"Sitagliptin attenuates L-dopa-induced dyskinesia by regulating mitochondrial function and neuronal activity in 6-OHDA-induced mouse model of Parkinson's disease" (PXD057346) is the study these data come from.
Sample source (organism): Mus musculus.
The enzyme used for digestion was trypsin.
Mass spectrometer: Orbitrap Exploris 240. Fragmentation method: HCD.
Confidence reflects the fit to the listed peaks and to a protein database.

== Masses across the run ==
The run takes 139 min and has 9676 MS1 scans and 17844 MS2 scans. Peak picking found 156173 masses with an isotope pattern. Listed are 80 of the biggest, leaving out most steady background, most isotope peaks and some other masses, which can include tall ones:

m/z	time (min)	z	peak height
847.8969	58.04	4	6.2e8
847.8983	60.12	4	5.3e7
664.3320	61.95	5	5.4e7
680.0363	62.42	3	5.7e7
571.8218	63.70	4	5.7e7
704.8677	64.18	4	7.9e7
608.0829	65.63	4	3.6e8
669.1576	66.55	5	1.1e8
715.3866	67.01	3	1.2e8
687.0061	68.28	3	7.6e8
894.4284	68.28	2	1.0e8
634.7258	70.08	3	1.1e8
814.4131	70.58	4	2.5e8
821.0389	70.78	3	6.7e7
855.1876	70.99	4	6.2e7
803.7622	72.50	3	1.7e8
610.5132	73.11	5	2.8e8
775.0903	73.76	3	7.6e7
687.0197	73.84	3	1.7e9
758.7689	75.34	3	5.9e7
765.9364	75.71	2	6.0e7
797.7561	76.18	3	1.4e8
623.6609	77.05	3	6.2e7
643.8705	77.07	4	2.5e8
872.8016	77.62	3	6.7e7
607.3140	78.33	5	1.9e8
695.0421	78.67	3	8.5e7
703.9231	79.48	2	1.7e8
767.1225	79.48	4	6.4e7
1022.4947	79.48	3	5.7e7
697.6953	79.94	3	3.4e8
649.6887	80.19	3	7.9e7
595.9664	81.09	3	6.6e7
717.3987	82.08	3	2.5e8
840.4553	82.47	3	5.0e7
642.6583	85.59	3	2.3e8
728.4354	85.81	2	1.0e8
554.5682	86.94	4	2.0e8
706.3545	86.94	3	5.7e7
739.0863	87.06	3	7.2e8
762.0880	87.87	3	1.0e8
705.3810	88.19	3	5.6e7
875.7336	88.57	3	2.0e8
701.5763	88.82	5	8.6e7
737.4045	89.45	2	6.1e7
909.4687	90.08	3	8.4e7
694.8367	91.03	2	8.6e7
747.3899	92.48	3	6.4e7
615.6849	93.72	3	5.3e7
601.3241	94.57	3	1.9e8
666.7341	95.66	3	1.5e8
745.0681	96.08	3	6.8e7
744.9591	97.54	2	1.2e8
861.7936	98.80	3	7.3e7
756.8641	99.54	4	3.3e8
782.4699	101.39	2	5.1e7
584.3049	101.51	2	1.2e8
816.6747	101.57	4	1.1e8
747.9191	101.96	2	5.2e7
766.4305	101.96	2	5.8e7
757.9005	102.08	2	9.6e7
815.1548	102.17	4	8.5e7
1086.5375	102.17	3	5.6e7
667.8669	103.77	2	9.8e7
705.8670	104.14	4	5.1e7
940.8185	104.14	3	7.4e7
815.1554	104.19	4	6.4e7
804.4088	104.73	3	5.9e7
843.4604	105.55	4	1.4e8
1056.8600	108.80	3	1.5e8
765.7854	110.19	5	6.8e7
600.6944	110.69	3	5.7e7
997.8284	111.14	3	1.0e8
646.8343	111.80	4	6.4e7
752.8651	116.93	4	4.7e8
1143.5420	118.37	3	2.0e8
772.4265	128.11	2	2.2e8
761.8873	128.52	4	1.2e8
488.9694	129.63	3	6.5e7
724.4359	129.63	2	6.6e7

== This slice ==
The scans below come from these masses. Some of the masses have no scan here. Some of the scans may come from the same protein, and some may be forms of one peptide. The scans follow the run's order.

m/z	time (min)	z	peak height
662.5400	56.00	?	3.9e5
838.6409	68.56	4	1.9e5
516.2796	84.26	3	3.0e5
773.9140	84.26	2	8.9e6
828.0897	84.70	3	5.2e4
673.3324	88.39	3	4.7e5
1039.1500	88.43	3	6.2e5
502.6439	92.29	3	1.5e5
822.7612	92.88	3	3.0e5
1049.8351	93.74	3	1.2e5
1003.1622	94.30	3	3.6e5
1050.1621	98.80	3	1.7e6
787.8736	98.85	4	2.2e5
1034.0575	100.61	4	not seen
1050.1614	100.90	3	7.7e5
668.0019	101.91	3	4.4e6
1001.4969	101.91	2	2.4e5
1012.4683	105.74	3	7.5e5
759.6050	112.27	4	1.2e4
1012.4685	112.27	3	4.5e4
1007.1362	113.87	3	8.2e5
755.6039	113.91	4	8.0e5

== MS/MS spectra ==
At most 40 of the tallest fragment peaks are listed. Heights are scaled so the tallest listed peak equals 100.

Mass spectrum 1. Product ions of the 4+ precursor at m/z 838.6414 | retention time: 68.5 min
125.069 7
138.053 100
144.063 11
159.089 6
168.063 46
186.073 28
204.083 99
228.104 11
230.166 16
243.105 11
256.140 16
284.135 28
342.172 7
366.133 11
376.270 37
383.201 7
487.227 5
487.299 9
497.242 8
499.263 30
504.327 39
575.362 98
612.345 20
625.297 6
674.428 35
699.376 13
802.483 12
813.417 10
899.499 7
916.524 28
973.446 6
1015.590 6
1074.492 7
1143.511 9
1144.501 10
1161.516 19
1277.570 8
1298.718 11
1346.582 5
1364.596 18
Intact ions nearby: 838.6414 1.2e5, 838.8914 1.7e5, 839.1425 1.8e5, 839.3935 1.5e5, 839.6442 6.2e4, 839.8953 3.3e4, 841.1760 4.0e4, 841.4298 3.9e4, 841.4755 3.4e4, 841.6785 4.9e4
Candidates: not identified

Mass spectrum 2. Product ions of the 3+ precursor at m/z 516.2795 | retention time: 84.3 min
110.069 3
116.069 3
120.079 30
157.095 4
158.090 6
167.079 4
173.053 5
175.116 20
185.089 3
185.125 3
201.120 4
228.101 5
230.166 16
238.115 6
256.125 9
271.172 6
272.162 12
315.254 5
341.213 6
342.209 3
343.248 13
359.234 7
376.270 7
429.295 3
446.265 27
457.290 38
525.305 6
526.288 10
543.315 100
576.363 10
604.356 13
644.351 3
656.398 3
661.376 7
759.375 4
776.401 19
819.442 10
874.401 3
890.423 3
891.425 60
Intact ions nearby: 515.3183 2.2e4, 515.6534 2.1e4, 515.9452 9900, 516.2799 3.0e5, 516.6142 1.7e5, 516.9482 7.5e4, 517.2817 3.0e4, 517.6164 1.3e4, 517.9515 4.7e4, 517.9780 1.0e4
Candidates:
#1 (+229.16)-LNFGDDIPSALR (99%)
Source protein: E3 ubiquitin-protein ligase CHIP (Stub1, Q9WUD1)
Fragment annotation:
110.069 3 ?
116.069 3 ?
120.079 30 immonium F
157.095 4 internal PS-CO
158.090 6 y1-NH3
167.079 4 internal PS-H2O
173.053 5 internal GD
175.116 20 y1
185.089 3 internal PS
185.125 3 internal AL
201.120 4 ?
228.101 5 ?
230.166 16 whole tag
238.115 6 internal PSA-H2O
256.125 9 internal PSA
271.172 6 y2-NH3
272.162 12 y5^2
315.254 5 a1
341.213 6 ?
342.209 3 y3-NH3
343.248 13 b1
359.234 7 y3
376.270 7 ?
429.295 3 a2
446.265 27 y4
457.290 38 b2
525.305 6 y5-H2O
526.288 10 y5-NH3
543.315 100 y5
576.363 10 a3
604.356 13 b3
644.351 3 b4-NH3
656.398 3 y6
661.376 7 b4
759.375 4 b5-NH3
776.401 19 b5
819.442 10 ?
874.401 3 b6-NH3
890.423 3 ?
891.425 60 b6

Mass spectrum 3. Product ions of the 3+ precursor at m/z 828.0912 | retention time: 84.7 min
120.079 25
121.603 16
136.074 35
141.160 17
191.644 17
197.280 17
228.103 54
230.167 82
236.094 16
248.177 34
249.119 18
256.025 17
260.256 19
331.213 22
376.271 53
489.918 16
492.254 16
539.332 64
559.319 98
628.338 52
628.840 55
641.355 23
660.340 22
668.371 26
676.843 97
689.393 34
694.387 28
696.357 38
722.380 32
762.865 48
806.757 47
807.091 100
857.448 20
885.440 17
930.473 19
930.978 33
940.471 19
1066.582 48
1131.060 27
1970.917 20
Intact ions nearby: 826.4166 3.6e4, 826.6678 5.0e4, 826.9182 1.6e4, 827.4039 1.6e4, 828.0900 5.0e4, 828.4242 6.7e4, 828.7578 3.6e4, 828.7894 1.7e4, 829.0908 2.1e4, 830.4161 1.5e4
Candidates:
#1 (+229.16)-TLDYYM(+15.99)LRN(+0.98)GDILEYK(+229.16) (90%)
Source protein: Talin-2 (Tln2, Q71LX4)
Fragment annotation:
120.079 25 ?
121.603 16 ?
136.074 35 immonium Y
141.160 17 ?
191.644 17 ?
197.280 17 ?
228.103 54 ?
230.167 82 whole tag
236.094 16 ?
248.177 34 ?
249.119 18 ?
256.025 17 ?
260.256 19 ?
331.213 22 b1
376.271 53 y1
489.918 16 ?
492.254 16 ?
539.332 64 y2
559.319 98 b3
628.338 52 ?
628.840 55 ?
641.355 23 ?
660.340 22 ?
668.371 26 y3
676.843 97 ?
689.393 34 ?
694.387 28 a4
696.357 38 ?
722.380 32 b4
762.865 48 ?
806.757 47 p-CH4SO^3
807.091 100 p-CH4SO^3 M+1
857.448 20 a5
885.440 17 b5
930.473 19 ?
930.978 33 ?
940.471 19 ?
1066.582 48 y7
1131.060 27 ?
1970.917 20 ?

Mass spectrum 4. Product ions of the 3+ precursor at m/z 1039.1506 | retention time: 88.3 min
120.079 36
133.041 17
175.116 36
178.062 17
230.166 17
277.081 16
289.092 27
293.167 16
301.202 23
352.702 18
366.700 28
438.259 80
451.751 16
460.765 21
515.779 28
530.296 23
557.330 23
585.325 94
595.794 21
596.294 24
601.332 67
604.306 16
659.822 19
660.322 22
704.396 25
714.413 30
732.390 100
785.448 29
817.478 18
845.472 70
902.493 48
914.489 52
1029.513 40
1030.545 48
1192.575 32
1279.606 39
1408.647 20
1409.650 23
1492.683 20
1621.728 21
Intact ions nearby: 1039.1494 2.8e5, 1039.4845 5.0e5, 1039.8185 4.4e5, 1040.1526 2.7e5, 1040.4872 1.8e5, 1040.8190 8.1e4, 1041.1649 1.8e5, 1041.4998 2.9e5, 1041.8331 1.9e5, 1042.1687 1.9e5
Candidates:
#1 (+229.16)-AHFFLGQC(+57.02)QLEM(+15.99)ESYDEAIANLQR (99%)
Source protein: E3 ubiquitin-protein ligase CHIP (Stub1, Q9WUD1)
Fragment annotation:
120.079 36 immonium F
133.041 17 immonium C(cam)
175.116 36 y1
178.062 17 ?
230.166 17 whole tag
277.081 16 internal EM(+15.99)
289.092 27 internal QC(+57.02)
293.167 16 b3^2
301.202 23 b1
352.702 18 ?
366.700 28 b4^2
438.259 80 b2
451.751 16 b6^2
460.765 21 ?
515.779 28 b7^2
530.296 23 y4
557.330 23 a3
585.325 94 b3
595.794 21 b8^2
596.294 24 b8^2 M+1
601.332 67 y5
604.306 16 ?
659.822 19 b9^2
660.322 22 b9^2 M+1
704.396 25 a4
714.413 30 y6
732.390 100 b4
785.448 29 y7
817.478 18 a5
845.472 70 b5
902.493 48 b6
914.489 52 y8
1029.513 40 y9
1030.545 48 b7
1192.575 32 y10
1279.606 39 y11
1408.647 20 y12
1409.650 23 y12 M+1
1492.683 20 ?
1621.728 21 ?

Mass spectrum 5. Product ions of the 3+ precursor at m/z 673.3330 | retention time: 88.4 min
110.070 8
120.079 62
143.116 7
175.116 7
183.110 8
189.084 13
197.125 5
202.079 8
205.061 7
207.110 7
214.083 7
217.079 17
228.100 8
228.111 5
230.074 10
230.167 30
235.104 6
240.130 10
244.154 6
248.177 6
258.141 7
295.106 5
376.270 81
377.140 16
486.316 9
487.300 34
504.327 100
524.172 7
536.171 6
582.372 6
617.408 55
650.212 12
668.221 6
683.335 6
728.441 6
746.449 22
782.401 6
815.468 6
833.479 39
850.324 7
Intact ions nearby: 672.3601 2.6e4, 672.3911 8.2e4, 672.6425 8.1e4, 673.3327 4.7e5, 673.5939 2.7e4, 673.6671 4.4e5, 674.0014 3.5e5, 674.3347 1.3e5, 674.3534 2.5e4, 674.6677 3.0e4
Candidates:
#1 NDFM(+15.99)GSLSFGISELQK(+229.16) (99%)
Source protein: Protein kinase C beta type (Prkcb, P68404)
Fragment annotation:
110.070 8 ?
120.079 62 immonium F
143.116 7 ?
175.116 7 ?
183.110 8 ?
189.084 13 internal SE-CO
197.125 5 ?
202.079 8 a2
205.061 7 internal M(+15.99)G
207.110 7 internal SF-CO
214.083 7 ?
217.079 17 internal SE
228.100 8 ?
228.111 5 ?
230.074 10 b2
230.167 30 whole tag
235.104 6 internal SF
240.130 10 internal GSL-H2O
244.154 6 y2-NH3^2
248.177 6 ?
258.141 7 internal GSL
295.106 5 internal FM(+15.99)
376.270 81 y1
377.140 16 b3
486.316 9 y2-H2O
487.300 34 y2-NH3
504.327 100 y2
524.172 7 b4
536.171 6 ?
582.372 6 ?
617.408 55 y3
650.212 12 b6-H2O
668.221 6 b6
683.335 6 ?
728.441 6 y4-H2O
746.449 22 y4
782.401 6 ?
815.468 6 y5-H2O
833.479 39 y5
850.324 7 b8-H2O

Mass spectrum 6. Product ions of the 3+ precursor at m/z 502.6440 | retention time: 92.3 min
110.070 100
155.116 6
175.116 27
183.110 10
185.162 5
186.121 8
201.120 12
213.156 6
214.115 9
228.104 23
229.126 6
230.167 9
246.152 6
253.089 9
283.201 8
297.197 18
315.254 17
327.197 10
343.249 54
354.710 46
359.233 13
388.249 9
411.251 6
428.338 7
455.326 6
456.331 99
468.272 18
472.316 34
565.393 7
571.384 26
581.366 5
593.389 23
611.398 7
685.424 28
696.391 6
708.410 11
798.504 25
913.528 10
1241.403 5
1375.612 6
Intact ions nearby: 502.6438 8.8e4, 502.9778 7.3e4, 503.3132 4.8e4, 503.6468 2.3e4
Candidates:
#1 (+229.16)-LIHN(+0.98)LNVILAR (99%)
Source protein: Alpha-2-macroglobulin receptor-associated protein (Lrpap1, P55302)
Fragment annotation:
110.070 100 immonium H
155.116 6 ?
175.116 27 y1
183.110 10 ?
185.162 5 internal VI-CO
186.121 8 internal NV-CO
201.120 12 ?
213.156 6 internal VI
214.115 9 internal NV
228.104 23 ?
229.126 6 y2-NH3
230.167 9 whole tag
246.152 6 y2
253.089 9 internal HN(+0.98)
283.201 8 ?
297.197 18 b3^2
315.254 17 a1
327.197 10 internal LNV
343.249 54 b1
354.710 46 b4^2
359.233 13 y3
388.249 9 ?
411.251 6 b5^2
428.338 7 a2
455.326 6 ?
456.331 99 b2
468.272 18 b6^2
472.316 34 y4
565.393 7 a3
571.384 26 y5
581.366 5 ?
593.389 23 b3
611.398 7 ?
685.424 28 y6
696.391 6 ?
708.410 11 b4
798.504 25 y7
913.528 10 y8
1241.403 5 ?
1375.612 6 ?

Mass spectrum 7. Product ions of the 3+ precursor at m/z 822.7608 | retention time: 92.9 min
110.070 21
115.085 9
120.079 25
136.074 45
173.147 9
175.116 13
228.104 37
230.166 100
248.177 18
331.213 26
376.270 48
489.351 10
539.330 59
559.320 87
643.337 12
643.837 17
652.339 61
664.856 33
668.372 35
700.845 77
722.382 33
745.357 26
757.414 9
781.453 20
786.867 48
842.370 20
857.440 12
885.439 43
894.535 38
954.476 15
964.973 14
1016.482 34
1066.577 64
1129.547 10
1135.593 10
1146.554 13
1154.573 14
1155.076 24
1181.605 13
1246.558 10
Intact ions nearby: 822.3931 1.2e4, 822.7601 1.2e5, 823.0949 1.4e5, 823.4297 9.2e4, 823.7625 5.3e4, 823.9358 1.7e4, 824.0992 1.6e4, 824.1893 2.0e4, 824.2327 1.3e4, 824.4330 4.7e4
Against scan 3, this peptide measures about 15.99 Da lighter. The peaks in common include that scan's b1, b3, b4, b5, y1, y2, y3 and y7.
Candidates:
#1 (+229.16)-TLDYYMLRN(+0.98)GDILEYK(+229.16) (99%)
Source protein: Talin-2 (Tln2, Q71LX4)
Fragment annotation:
110.070 21 ?
115.085 9 ?
120.079 25 ?
136.074 45 immonium Y
173.147 9 ?
175.116 13 ?
228.104 37 ?
230.166 100 whole tag
248.177 18 ?
331.213 26 b1
376.270 48 y1
489.351 10 ?
539.330 59 y2
559.320 87 b3
643.337 12 b8^2
643.837 17 b8^2 M+1
652.339 61 ?
664.856 33 ?
668.372 35 y3
700.845 77 b9^2
722.382 33 b4
745.357 26 ?
757.414 9 ?
781.453 20 y4
786.867 48 b11^2
842.370 20 ?
857.440 12 ?
885.439 43 b5
894.535 38 y5
954.476 15 y13^2
964.973 14 ?
1016.482 34 b6
1066.577 64 y7
1129.547 10 ?
1135.593 10 ?
1146.554 13 ?
1154.573 14 ?
1155.076 24 ?
1181.605 13 y8
1246.558 10 ?

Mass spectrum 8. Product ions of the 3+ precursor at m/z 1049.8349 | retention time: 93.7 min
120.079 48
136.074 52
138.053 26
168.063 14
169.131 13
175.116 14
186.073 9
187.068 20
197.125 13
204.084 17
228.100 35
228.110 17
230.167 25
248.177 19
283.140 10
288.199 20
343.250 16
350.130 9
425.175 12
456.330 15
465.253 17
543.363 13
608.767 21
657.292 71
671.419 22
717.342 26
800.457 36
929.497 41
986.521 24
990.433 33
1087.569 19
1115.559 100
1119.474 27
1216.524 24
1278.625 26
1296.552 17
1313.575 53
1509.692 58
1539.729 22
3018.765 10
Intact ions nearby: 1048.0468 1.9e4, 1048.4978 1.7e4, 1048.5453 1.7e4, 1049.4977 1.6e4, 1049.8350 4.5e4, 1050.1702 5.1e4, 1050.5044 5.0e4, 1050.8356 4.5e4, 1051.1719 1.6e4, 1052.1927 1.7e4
Candidates:
#1 (+229.16)-LLSQEEGEYFNVPVPPEGSEGNEELR (99%)
Source protein: Protein kinase C beta type (Prkcb, P68404)
Fragment annotation:
120.079 48 immonium F
136.074 52 immonium Y
138.053 26 ?
168.063 14 ?
169.131 13 internal VP-CO
175.116 14 y1
186.073 9 ?
187.068 20 internal EG
197.125 13 internal VP
204.084 17 ?
228.100 35 ?
228.110 17 ?
230.167 25 whole tag
248.177 19 ?
283.140 10 ?
288.199 20 y2
343.250 16 b1
350.130 9 internal GEY
425.175 12 internal YFN
456.330 15 b2
465.253 17 ?
543.363 13 b3
608.767 21 y11^2
657.292 71 y12^2
671.419 22 b4
717.342 26 y6
800.457 36 b5
929.497 41 b6
986.521 24 b7
990.433 33 y9
1087.569 19 a8
1115.559 100 b8
1119.474 27 y10
1216.524 24 y11
1278.625 26 b9
1296.552 17 y12-NH3
1313.575 53 y12
1509.692 58 y14
1539.729 22 b11
3018.765 10 ?

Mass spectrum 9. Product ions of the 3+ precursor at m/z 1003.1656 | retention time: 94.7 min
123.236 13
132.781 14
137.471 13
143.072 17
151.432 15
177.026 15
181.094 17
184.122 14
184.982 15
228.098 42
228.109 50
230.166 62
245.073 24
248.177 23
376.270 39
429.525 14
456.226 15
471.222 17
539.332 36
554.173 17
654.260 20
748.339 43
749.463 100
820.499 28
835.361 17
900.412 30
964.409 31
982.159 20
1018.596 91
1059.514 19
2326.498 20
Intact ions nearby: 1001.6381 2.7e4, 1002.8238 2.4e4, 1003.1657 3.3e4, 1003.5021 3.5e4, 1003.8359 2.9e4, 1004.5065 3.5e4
Candidates:
#1 (+229.16)-M(+15.99)ENQSENNDIDEVIIPTAPLYK(+229.16) (90%)
Source protein: Tumor susceptibility gene 101 protein (Tsg101, Q61187)
Fragment annotation:
123.236 13 ?
132.781 14 ?
137.471 13 ?
143.072 17 ?
151.432 15 ?
177.026 15 ?
181.094 17 ?
184.122 14 ?
184.982 15 ?
228.098 42 ?
228.109 50 ?
230.166 62 whole tag
245.073 24 internal DE
248.177 23 ?
376.270 39 y1
429.525 14 ?
456.226 15 ?
471.222 17 ?
539.332 36 y2
554.173 17 ?
654.260 20 ?
748.339 43 b4
749.463 100 y4
820.499 28 y5
835.361 17 b5
900.412 30 b6-CH4SO
964.409 31 b6
982.159 20 ?
1018.596 91 y7
1059.514 19 ?
2326.498 20 ?

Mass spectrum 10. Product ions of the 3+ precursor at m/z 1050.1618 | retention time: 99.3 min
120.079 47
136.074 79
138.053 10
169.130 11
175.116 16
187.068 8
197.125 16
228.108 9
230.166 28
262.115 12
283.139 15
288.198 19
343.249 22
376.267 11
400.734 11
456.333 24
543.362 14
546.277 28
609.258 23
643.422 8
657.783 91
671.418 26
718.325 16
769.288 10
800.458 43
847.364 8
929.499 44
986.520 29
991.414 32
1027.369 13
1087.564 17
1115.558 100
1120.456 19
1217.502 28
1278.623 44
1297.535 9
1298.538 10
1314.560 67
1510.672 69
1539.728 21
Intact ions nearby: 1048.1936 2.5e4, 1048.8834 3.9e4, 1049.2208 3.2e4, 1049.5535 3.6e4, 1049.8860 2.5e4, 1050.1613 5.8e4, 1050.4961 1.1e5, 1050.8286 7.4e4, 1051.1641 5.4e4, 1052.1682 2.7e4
Against scan 8, the neutral mass is about 0.98 Da heavier. Shared peaks include that scan's b5, b6, b7, b8, b9, b11, y1 and y2. Shifted by that mass, divided by the ion's charge: scan 8's y6 to 718.325, y9 to 991.414, y10 to 1120.456, y11 to 1217.502, y11^2 to 609.258.
Candidates:
#1 (+229.16)-LLSQEEGEYFNVPVPPEGSEGN(+0.98)EELR (98%)
Source protein: Protein kinase C beta type (Prkcb, P68404)
Fragment annotation:
120.079 47 immonium F
136.074 79 immonium Y
138.053 10 ?
169.130 11 internal VP-CO
175.116 16 y1
187.068 8 internal EG
197.125 16 internal VP
228.108 9 ?
230.166 28 whole tag
262.115 12 internal FN
283.139 15 ?
288.198 19 y2
343.249 22 b1
376.267 11 ?
400.734 11 ?
456.333 24 b2
543.362 14 b3
546.277 28 y4
609.258 23 y11^2
643.422 8 a4
657.783 91 y12^2
671.418 26 b4
718.325 16 y6
769.288 10 ?
800.458 43 b5
847.364 8 y7
929.499 44 b6
986.520 29 b7
991.414 32 y9
1027.369 13 ?
1087.564 17 a8
1115.558 100 b8
1120.456 19 y10
1217.502 28 y11
1278.623 44 b9
1297.535 9 y12-NH3
1298.538 10 y12-NH3 M+1
1314.560 67 y12
1510.672 69 y14
1539.728 21 b11

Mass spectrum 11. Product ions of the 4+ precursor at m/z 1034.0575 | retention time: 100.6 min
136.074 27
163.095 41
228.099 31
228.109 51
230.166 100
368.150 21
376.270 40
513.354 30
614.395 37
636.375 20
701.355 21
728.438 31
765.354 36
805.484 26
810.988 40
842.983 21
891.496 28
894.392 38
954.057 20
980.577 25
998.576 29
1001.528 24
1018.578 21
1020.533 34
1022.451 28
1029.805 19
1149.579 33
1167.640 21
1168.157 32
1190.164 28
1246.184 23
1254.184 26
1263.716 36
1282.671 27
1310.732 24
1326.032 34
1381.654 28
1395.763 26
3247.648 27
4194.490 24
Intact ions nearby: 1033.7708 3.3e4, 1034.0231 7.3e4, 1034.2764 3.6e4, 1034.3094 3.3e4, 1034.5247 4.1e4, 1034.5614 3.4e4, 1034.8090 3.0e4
Candidates:
#1 (+229.16)-IGITNYEEYSLIQETIEEK(+229.16)K(+229.16)EEGTGTLK(+229.16) at M+1 (90%)
Source protein: Talin-2 (Tln2, Q71LX4)
Fragment annotation:
136.074 27 immonium Y
163.095 41 ?
228.099 31 ?
228.109 51 ?
230.166 100 whole tag
368.150 21 ?
376.270 40 y1
513.354 30 b3
614.395 37 b4
636.375 20 y11^3
701.355 21 ?
728.438 31 b5
765.354 36 ?
805.484 26 y6
810.988 40 ?
842.983 21 ?
891.496 28 b6
894.392 38 ?
954.057 20 y11^2
980.577 25 ?
998.576 29 ?
1001.528 24 ?
1018.578 21 y12^2
1020.533 34 b7
1022.451 28 ?
1029.805 19 ?
1149.579 33 b8
1167.640 21 ?
1168.157 32 ?
1190.164 28 y15^2
1246.184 23 ?
1254.184 26 y16^2
1263.716 36 ?
1282.671 27 ?
1310.732 24 y17^2
1326.032 34 ?
1381.654 28 b10-H2O
1395.763 26 ?
3247.648 27 ?
4194.490 24 ?

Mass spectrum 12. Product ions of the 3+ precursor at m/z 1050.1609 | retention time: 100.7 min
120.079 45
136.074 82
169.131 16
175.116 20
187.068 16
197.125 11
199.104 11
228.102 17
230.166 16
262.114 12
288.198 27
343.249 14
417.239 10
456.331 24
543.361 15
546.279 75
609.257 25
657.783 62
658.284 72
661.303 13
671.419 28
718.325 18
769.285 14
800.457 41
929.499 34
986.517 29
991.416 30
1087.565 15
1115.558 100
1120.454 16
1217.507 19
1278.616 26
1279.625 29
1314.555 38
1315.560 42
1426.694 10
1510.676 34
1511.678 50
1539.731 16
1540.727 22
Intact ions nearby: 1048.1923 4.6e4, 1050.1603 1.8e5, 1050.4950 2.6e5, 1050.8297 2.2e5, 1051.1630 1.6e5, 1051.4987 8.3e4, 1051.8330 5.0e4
The same precursor as scan 10. Shared peaks include that scan's y6, y9, y10, y11, y11^2, y12, y12^2 and y14.
Candidates:
#1 (+229.16)-LLSQEEGEYFNVPVPPEGSEGN(+0.98)EELR (99%)
Source protein: Protein kinase C beta type (Prkcb, P68404)
Fragment annotation:
120.079 45 immonium F
136.074 82 immonium Y
169.131 16 internal VP-CO
175.116 20 y1
187.068 16 internal EG
197.125 11 internal VP
199.104 11 ?
228.102 17 ?
230.166 16 whole tag
262.114 12 internal FN
288.198 27 y2
343.249 14 b1
417.239 10 y3
456.331 24 b2
543.361 15 b3
546.279 75 y4
609.257 25 y11^2
657.783 62 y12^2
658.284 72 y12^2 M+1
661.303 13 y5
671.419 28 b4
718.325 18 y6
769.285 14 ?
800.457 41 b5
929.499 34 b6
986.517 29 b7
991.416 30 y9
1087.565 15 a8
1115.558 100 b8
1120.454 16 y10
1217.507 19 y11
1278.616 26 b9
1279.625 29 b9 M+1
1314.555 38 y12
1315.560 42 y12 M+1
1426.694 10 ?
1510.676 34 y14
1511.678 50 y14 M+1
1539.731 16 b11
1540.727 22 b11 M+1

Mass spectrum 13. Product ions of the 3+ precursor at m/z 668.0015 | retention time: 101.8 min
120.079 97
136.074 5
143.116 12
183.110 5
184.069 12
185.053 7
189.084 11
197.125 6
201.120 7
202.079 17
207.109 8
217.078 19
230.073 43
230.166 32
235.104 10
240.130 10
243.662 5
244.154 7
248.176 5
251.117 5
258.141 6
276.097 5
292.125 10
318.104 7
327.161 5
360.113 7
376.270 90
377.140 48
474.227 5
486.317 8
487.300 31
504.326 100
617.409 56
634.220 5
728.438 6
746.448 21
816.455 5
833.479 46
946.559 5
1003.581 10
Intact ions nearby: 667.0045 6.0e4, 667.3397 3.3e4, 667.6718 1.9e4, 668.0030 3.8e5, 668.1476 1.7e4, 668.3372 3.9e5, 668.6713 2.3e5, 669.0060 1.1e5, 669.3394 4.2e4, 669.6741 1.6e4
Relative to scan 5, the neutral mass is about 15.99 Da lighter. Recurring here: scan 5's b2, b3, y1, y2, y3, y4 and y5.
Candidates:
#1 NDFMGSLSFGISELQK(+229.16) (99%)
Source protein: Protein kinase C beta type (Prkcb, P68404)
Fragment annotation:
120.079 97 immonium F
136.074 5 ?
143.116 12 ?
183.110 5 internal SL-H2O
184.069 12 ?
185.053 7 ?
189.084 11 internal SE-CO
197.125 6 ?
201.120 7 internal SL
202.079 17 a2
207.109 8 internal SF-CO
217.078 19 internal SE
230.073 43 b2
230.166 32 whole tag
235.104 10 internal SF
240.130 10 internal GSL-H2O
243.662 5 ?
244.154 7 y2-NH3^2
248.176 5 ?
251.117 5 ?
258.141 6 internal GSL
276.097 5 internal MGS
292.125 10 internal SFG
318.104 7 ?
327.161 5 ?
360.113 7 b3-NH3
376.270 90 y1
377.140 48 b3
474.227 5 ?
486.317 8 y2-H2O
487.300 31 y2-NH3
504.326 100 y2
617.409 56 y3
634.220 5 b6-H2O
728.438 6 y4-H2O
746.448 21 y4
816.455 5 y5-NH3
833.479 46 y5
946.559 5 y6
1003.581 10 y7

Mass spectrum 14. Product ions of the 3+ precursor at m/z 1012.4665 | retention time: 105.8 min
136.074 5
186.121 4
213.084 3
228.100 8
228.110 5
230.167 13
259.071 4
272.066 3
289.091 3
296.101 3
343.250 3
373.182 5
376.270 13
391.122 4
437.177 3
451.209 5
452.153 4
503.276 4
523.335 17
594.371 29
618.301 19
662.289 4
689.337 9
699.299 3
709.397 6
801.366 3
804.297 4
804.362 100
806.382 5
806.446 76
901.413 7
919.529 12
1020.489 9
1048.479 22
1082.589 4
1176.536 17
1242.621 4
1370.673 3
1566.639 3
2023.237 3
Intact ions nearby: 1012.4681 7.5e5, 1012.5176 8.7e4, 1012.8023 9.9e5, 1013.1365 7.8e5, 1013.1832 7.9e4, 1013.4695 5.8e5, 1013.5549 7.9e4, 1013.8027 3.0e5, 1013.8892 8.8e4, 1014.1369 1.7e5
Candidates:
#1 (+229.16)-IC(+57.02)DADPFQM(+15.99)ENVQC(+57.02)YLPDAFK(+229.16) (99%)
Source protein: Adhesion G protein-coupled receptor L1 (Adgrl1, Q80TR1)
Fragment annotation:
136.074 5 immonium Y
186.121 4 ?
213.084 3 internal DP
228.100 8 ?
228.110 5 ?
230.167 13 whole tag
259.071 4 ?
272.066 3 ?
289.091 3 internal QC(+57.02)
296.101 3 ?
343.250 3 b1
373.182 5 internal PFQ
376.270 13 y1
391.122 4 internal M(+15.99)EN
437.177 3 internal C(+57.02)YL
451.209 5 ?
452.153 4 internal QC(+57.02)Y
503.276 4 b2
523.335 17 y2
594.371 29 y3
618.301 19 b3
662.289 4 ?
689.337 9 b4
699.299 3 ?
709.397 6 y4
801.366 3 ?
804.297 4 ?
804.362 100 b5
806.382 5 ?
806.446 76 y5
901.413 7 b6
919.529 12 y6
1020.489 9 a7
1048.479 22 b7
1082.589 4 y7
1176.536 17 b8
1242.621 4 y8
1370.673 3 y9
1566.639 3 b11
2023.237 3 ?

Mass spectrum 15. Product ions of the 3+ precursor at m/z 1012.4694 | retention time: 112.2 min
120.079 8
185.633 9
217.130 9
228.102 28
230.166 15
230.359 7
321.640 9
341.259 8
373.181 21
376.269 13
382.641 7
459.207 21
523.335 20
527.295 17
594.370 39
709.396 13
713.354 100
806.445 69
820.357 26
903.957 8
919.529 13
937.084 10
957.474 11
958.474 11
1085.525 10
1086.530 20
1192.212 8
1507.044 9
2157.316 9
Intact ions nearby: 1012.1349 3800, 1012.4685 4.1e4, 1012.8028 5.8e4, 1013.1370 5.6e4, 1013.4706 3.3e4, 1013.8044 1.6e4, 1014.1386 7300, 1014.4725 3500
Same precursor as scan 14, but 6 min later. The peaks in common include scan 14's y1, y2, y3, y4, y5 and y6.
Candidates:
#1 (+229.16)-IC(+57.02)DADPFQM(+15.99)ENVQC(+57.02)YLPDAFK(+229.16) (90%)
Source protein: Adhesion G protein-coupled receptor L1 (Adgrl1, Q80TR1)
Fragment annotation:
120.079 8 immonium F
185.633 9 ?
217.130 9 ?
228.102 28 ?
230.166 15 whole tag
230.359 7 ?
321.640 9 ?
341.259 8 ?
373.181 21 internal PFQ
376.269 13 y1
382.641 7 ?
459.207 21 ?
523.335 20 y2
527.295 17 ?
594.370 39 y3
709.396 13 y4
713.354 100 ?
806.445 69 y5
820.357 26 ?
903.957 8 ?
919.529 13 y6
937.084 10 ?
957.474 11 ?
958.474 11 ?
1085.525 10 ?
1086.530 20 ?
1192.212 8 ?
1507.044 9 ?
2157.316 9 ?

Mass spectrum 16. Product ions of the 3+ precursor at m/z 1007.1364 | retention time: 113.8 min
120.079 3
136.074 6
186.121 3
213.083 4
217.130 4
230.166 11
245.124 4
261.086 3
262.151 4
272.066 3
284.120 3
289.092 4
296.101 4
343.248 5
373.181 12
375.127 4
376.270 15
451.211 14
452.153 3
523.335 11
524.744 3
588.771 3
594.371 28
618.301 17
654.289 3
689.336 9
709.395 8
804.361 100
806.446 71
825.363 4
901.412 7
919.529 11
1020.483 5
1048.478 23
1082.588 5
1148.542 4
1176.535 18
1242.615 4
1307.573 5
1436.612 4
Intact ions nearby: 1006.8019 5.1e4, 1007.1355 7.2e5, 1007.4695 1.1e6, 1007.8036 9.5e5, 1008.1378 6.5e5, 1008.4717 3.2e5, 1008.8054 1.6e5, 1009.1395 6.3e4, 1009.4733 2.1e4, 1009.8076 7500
Relative to scan 14, this peptide measures about 15.99 Da lighter. Shared peaks include scan 14's y1, y2, y3, y4, y5, y6, y7 and y8.
Candidates:
#1 (+229.16)-IC(+57.02)DADPFQMENVQC(+57.02)YLPDAFK(+229.16) (99%)
Source protein: Adhesion G protein-coupled receptor L1 (Adgrl1, Q80TR1)
Fragment annotation:
120.079 3 immonium F
136.074 6 immonium Y
186.121 3 ?
213.083 4 internal DP
217.130 4 internal PF-CO
230.166 11 whole tag
245.124 4 internal PF
261.086 3 internal ME
262.151 4 ?
272.066 3 ?
284.120 3 internal ADP
289.092 4 internal QC(+57.02)
296.101 4 ?
343.248 5 b1
373.181 12 internal PFQ
375.127 4 internal MEN
376.270 15 y1
451.211 14 ?
452.153 3 internal QC(+57.02)Y
523.335 11 y2
524.744 3 ?
588.771 3 ?
594.371 28 y3
618.301 17 b3
654.289 3 ?
689.336 9 b4
709.395 8 y4
804.361 100 b5
806.446 71 y5
825.363 4 ?
901.412 7 b6
919.529 11 y6
1020.483 5 a7
1048.478 23 b7
1082.588 5 y7
1148.542 4 a8
1176.535 18 b8
1242.615 4 y8
1307.573 5 b9
1436.612 4 b10

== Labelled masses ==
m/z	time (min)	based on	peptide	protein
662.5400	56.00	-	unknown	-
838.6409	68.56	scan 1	unknown	-
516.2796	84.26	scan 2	(+229.16)-LNFGDDIPSALR	Stub1
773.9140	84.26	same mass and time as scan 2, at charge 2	(+229.16)-LNFGDDIPSALR	Stub1
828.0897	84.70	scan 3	(+229.16)-TLDYYM(+15.99)LRN(+0.98)GDILEYK(+229.16)	Tln2
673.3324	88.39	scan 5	NDFM(+15.99)GSLSFGISELQK(+229.16)	Prkcb
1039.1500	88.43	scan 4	(+229.16)-AHFFLGQC(+57.02)QLEM(+15.99)ESYDEAIANLQR	Stub1
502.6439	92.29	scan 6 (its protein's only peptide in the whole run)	(+229.16)-LIHN(+0.98)LNVILAR	Lrpap1 (rests on one peptide)
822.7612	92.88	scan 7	(+229.16)-TLDYYMLRN(+0.98)GDILEYK(+229.16)	Tln2
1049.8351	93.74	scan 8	(+229.16)-LLSQEEGEYFNVPVPPEGSEGNEELR	Prkcb
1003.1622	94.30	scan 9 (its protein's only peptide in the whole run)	(+229.16)-M(+15.99)ENQSENNDIDEVIIPTAPLYK(+229.16)	Tsg101 (rests on one peptide)
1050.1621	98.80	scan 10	(+229.16)-LLSQEEGEYFNVPVPPEGSEGN(+0.98)EELR	Prkcb
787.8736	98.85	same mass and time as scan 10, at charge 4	(+229.16)-LLSQEEGEYFNVPVPPEGSEGN(+0.98)EELR	Prkcb
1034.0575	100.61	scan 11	(+229.16)-IGITNYEEYSLIQETIEEK(+229.16)K(+229.16)EEGTGTLK(+229.16) at M+1	Tln2
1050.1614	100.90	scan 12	(+229.16)-LLSQEEGEYFNVPVPPEGSEGN(+0.98)EELR	Prkcb
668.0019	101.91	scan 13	NDFMGSLSFGISELQK(+229.16)	Prkcb
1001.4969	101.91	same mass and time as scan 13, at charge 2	NDFMGSLSFGISELQK(+229.16)	Prkcb
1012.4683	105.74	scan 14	(+229.16)-IC(+57.02)DADPFQM(+15.99)ENVQC(+57.02)YLPDAFK(+229.16)	Adgrl1
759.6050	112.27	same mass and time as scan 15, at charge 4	(+229.16)-IC(+57.02)DADPFQM(+15.99)ENVQC(+57.02)YLPDAFK(+229.16)	Adgrl1
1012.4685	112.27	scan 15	(+229.16)-IC(+57.02)DADPFQM(+15.99)ENVQC(+57.02)YLPDAFK(+229.16)	Adgrl1
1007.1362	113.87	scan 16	(+229.16)-IC(+57.02)DADPFQMENVQC(+57.02)YLPDAFK(+229.16)	Adgrl1
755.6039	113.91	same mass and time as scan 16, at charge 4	(+229.16)-IC(+57.02)DADPFQMENVQC(+57.02)YLPDAFK(+229.16)	Adgrl1

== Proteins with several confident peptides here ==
- Scans 2 and 4: 2 peptides of E3 ubiquitin-protein ligase CHIP (Stub1, Q9WUD1). These scans cover residues 97-120 and 130-141 of its 304 residues.
- Scans 3, 7 and 11: 2 peptides of Talin-2 (Tln2, Q71LX4). These scans cover residues 69-84 and 121-148 of its 2375 residues.
- Scans 5, 8, 10, 12 and 13: 2 peptides of Protein kinase C beta type (Prkcb, P68404). These scans cover residues 253-268 and 277-302 of its 671 residues.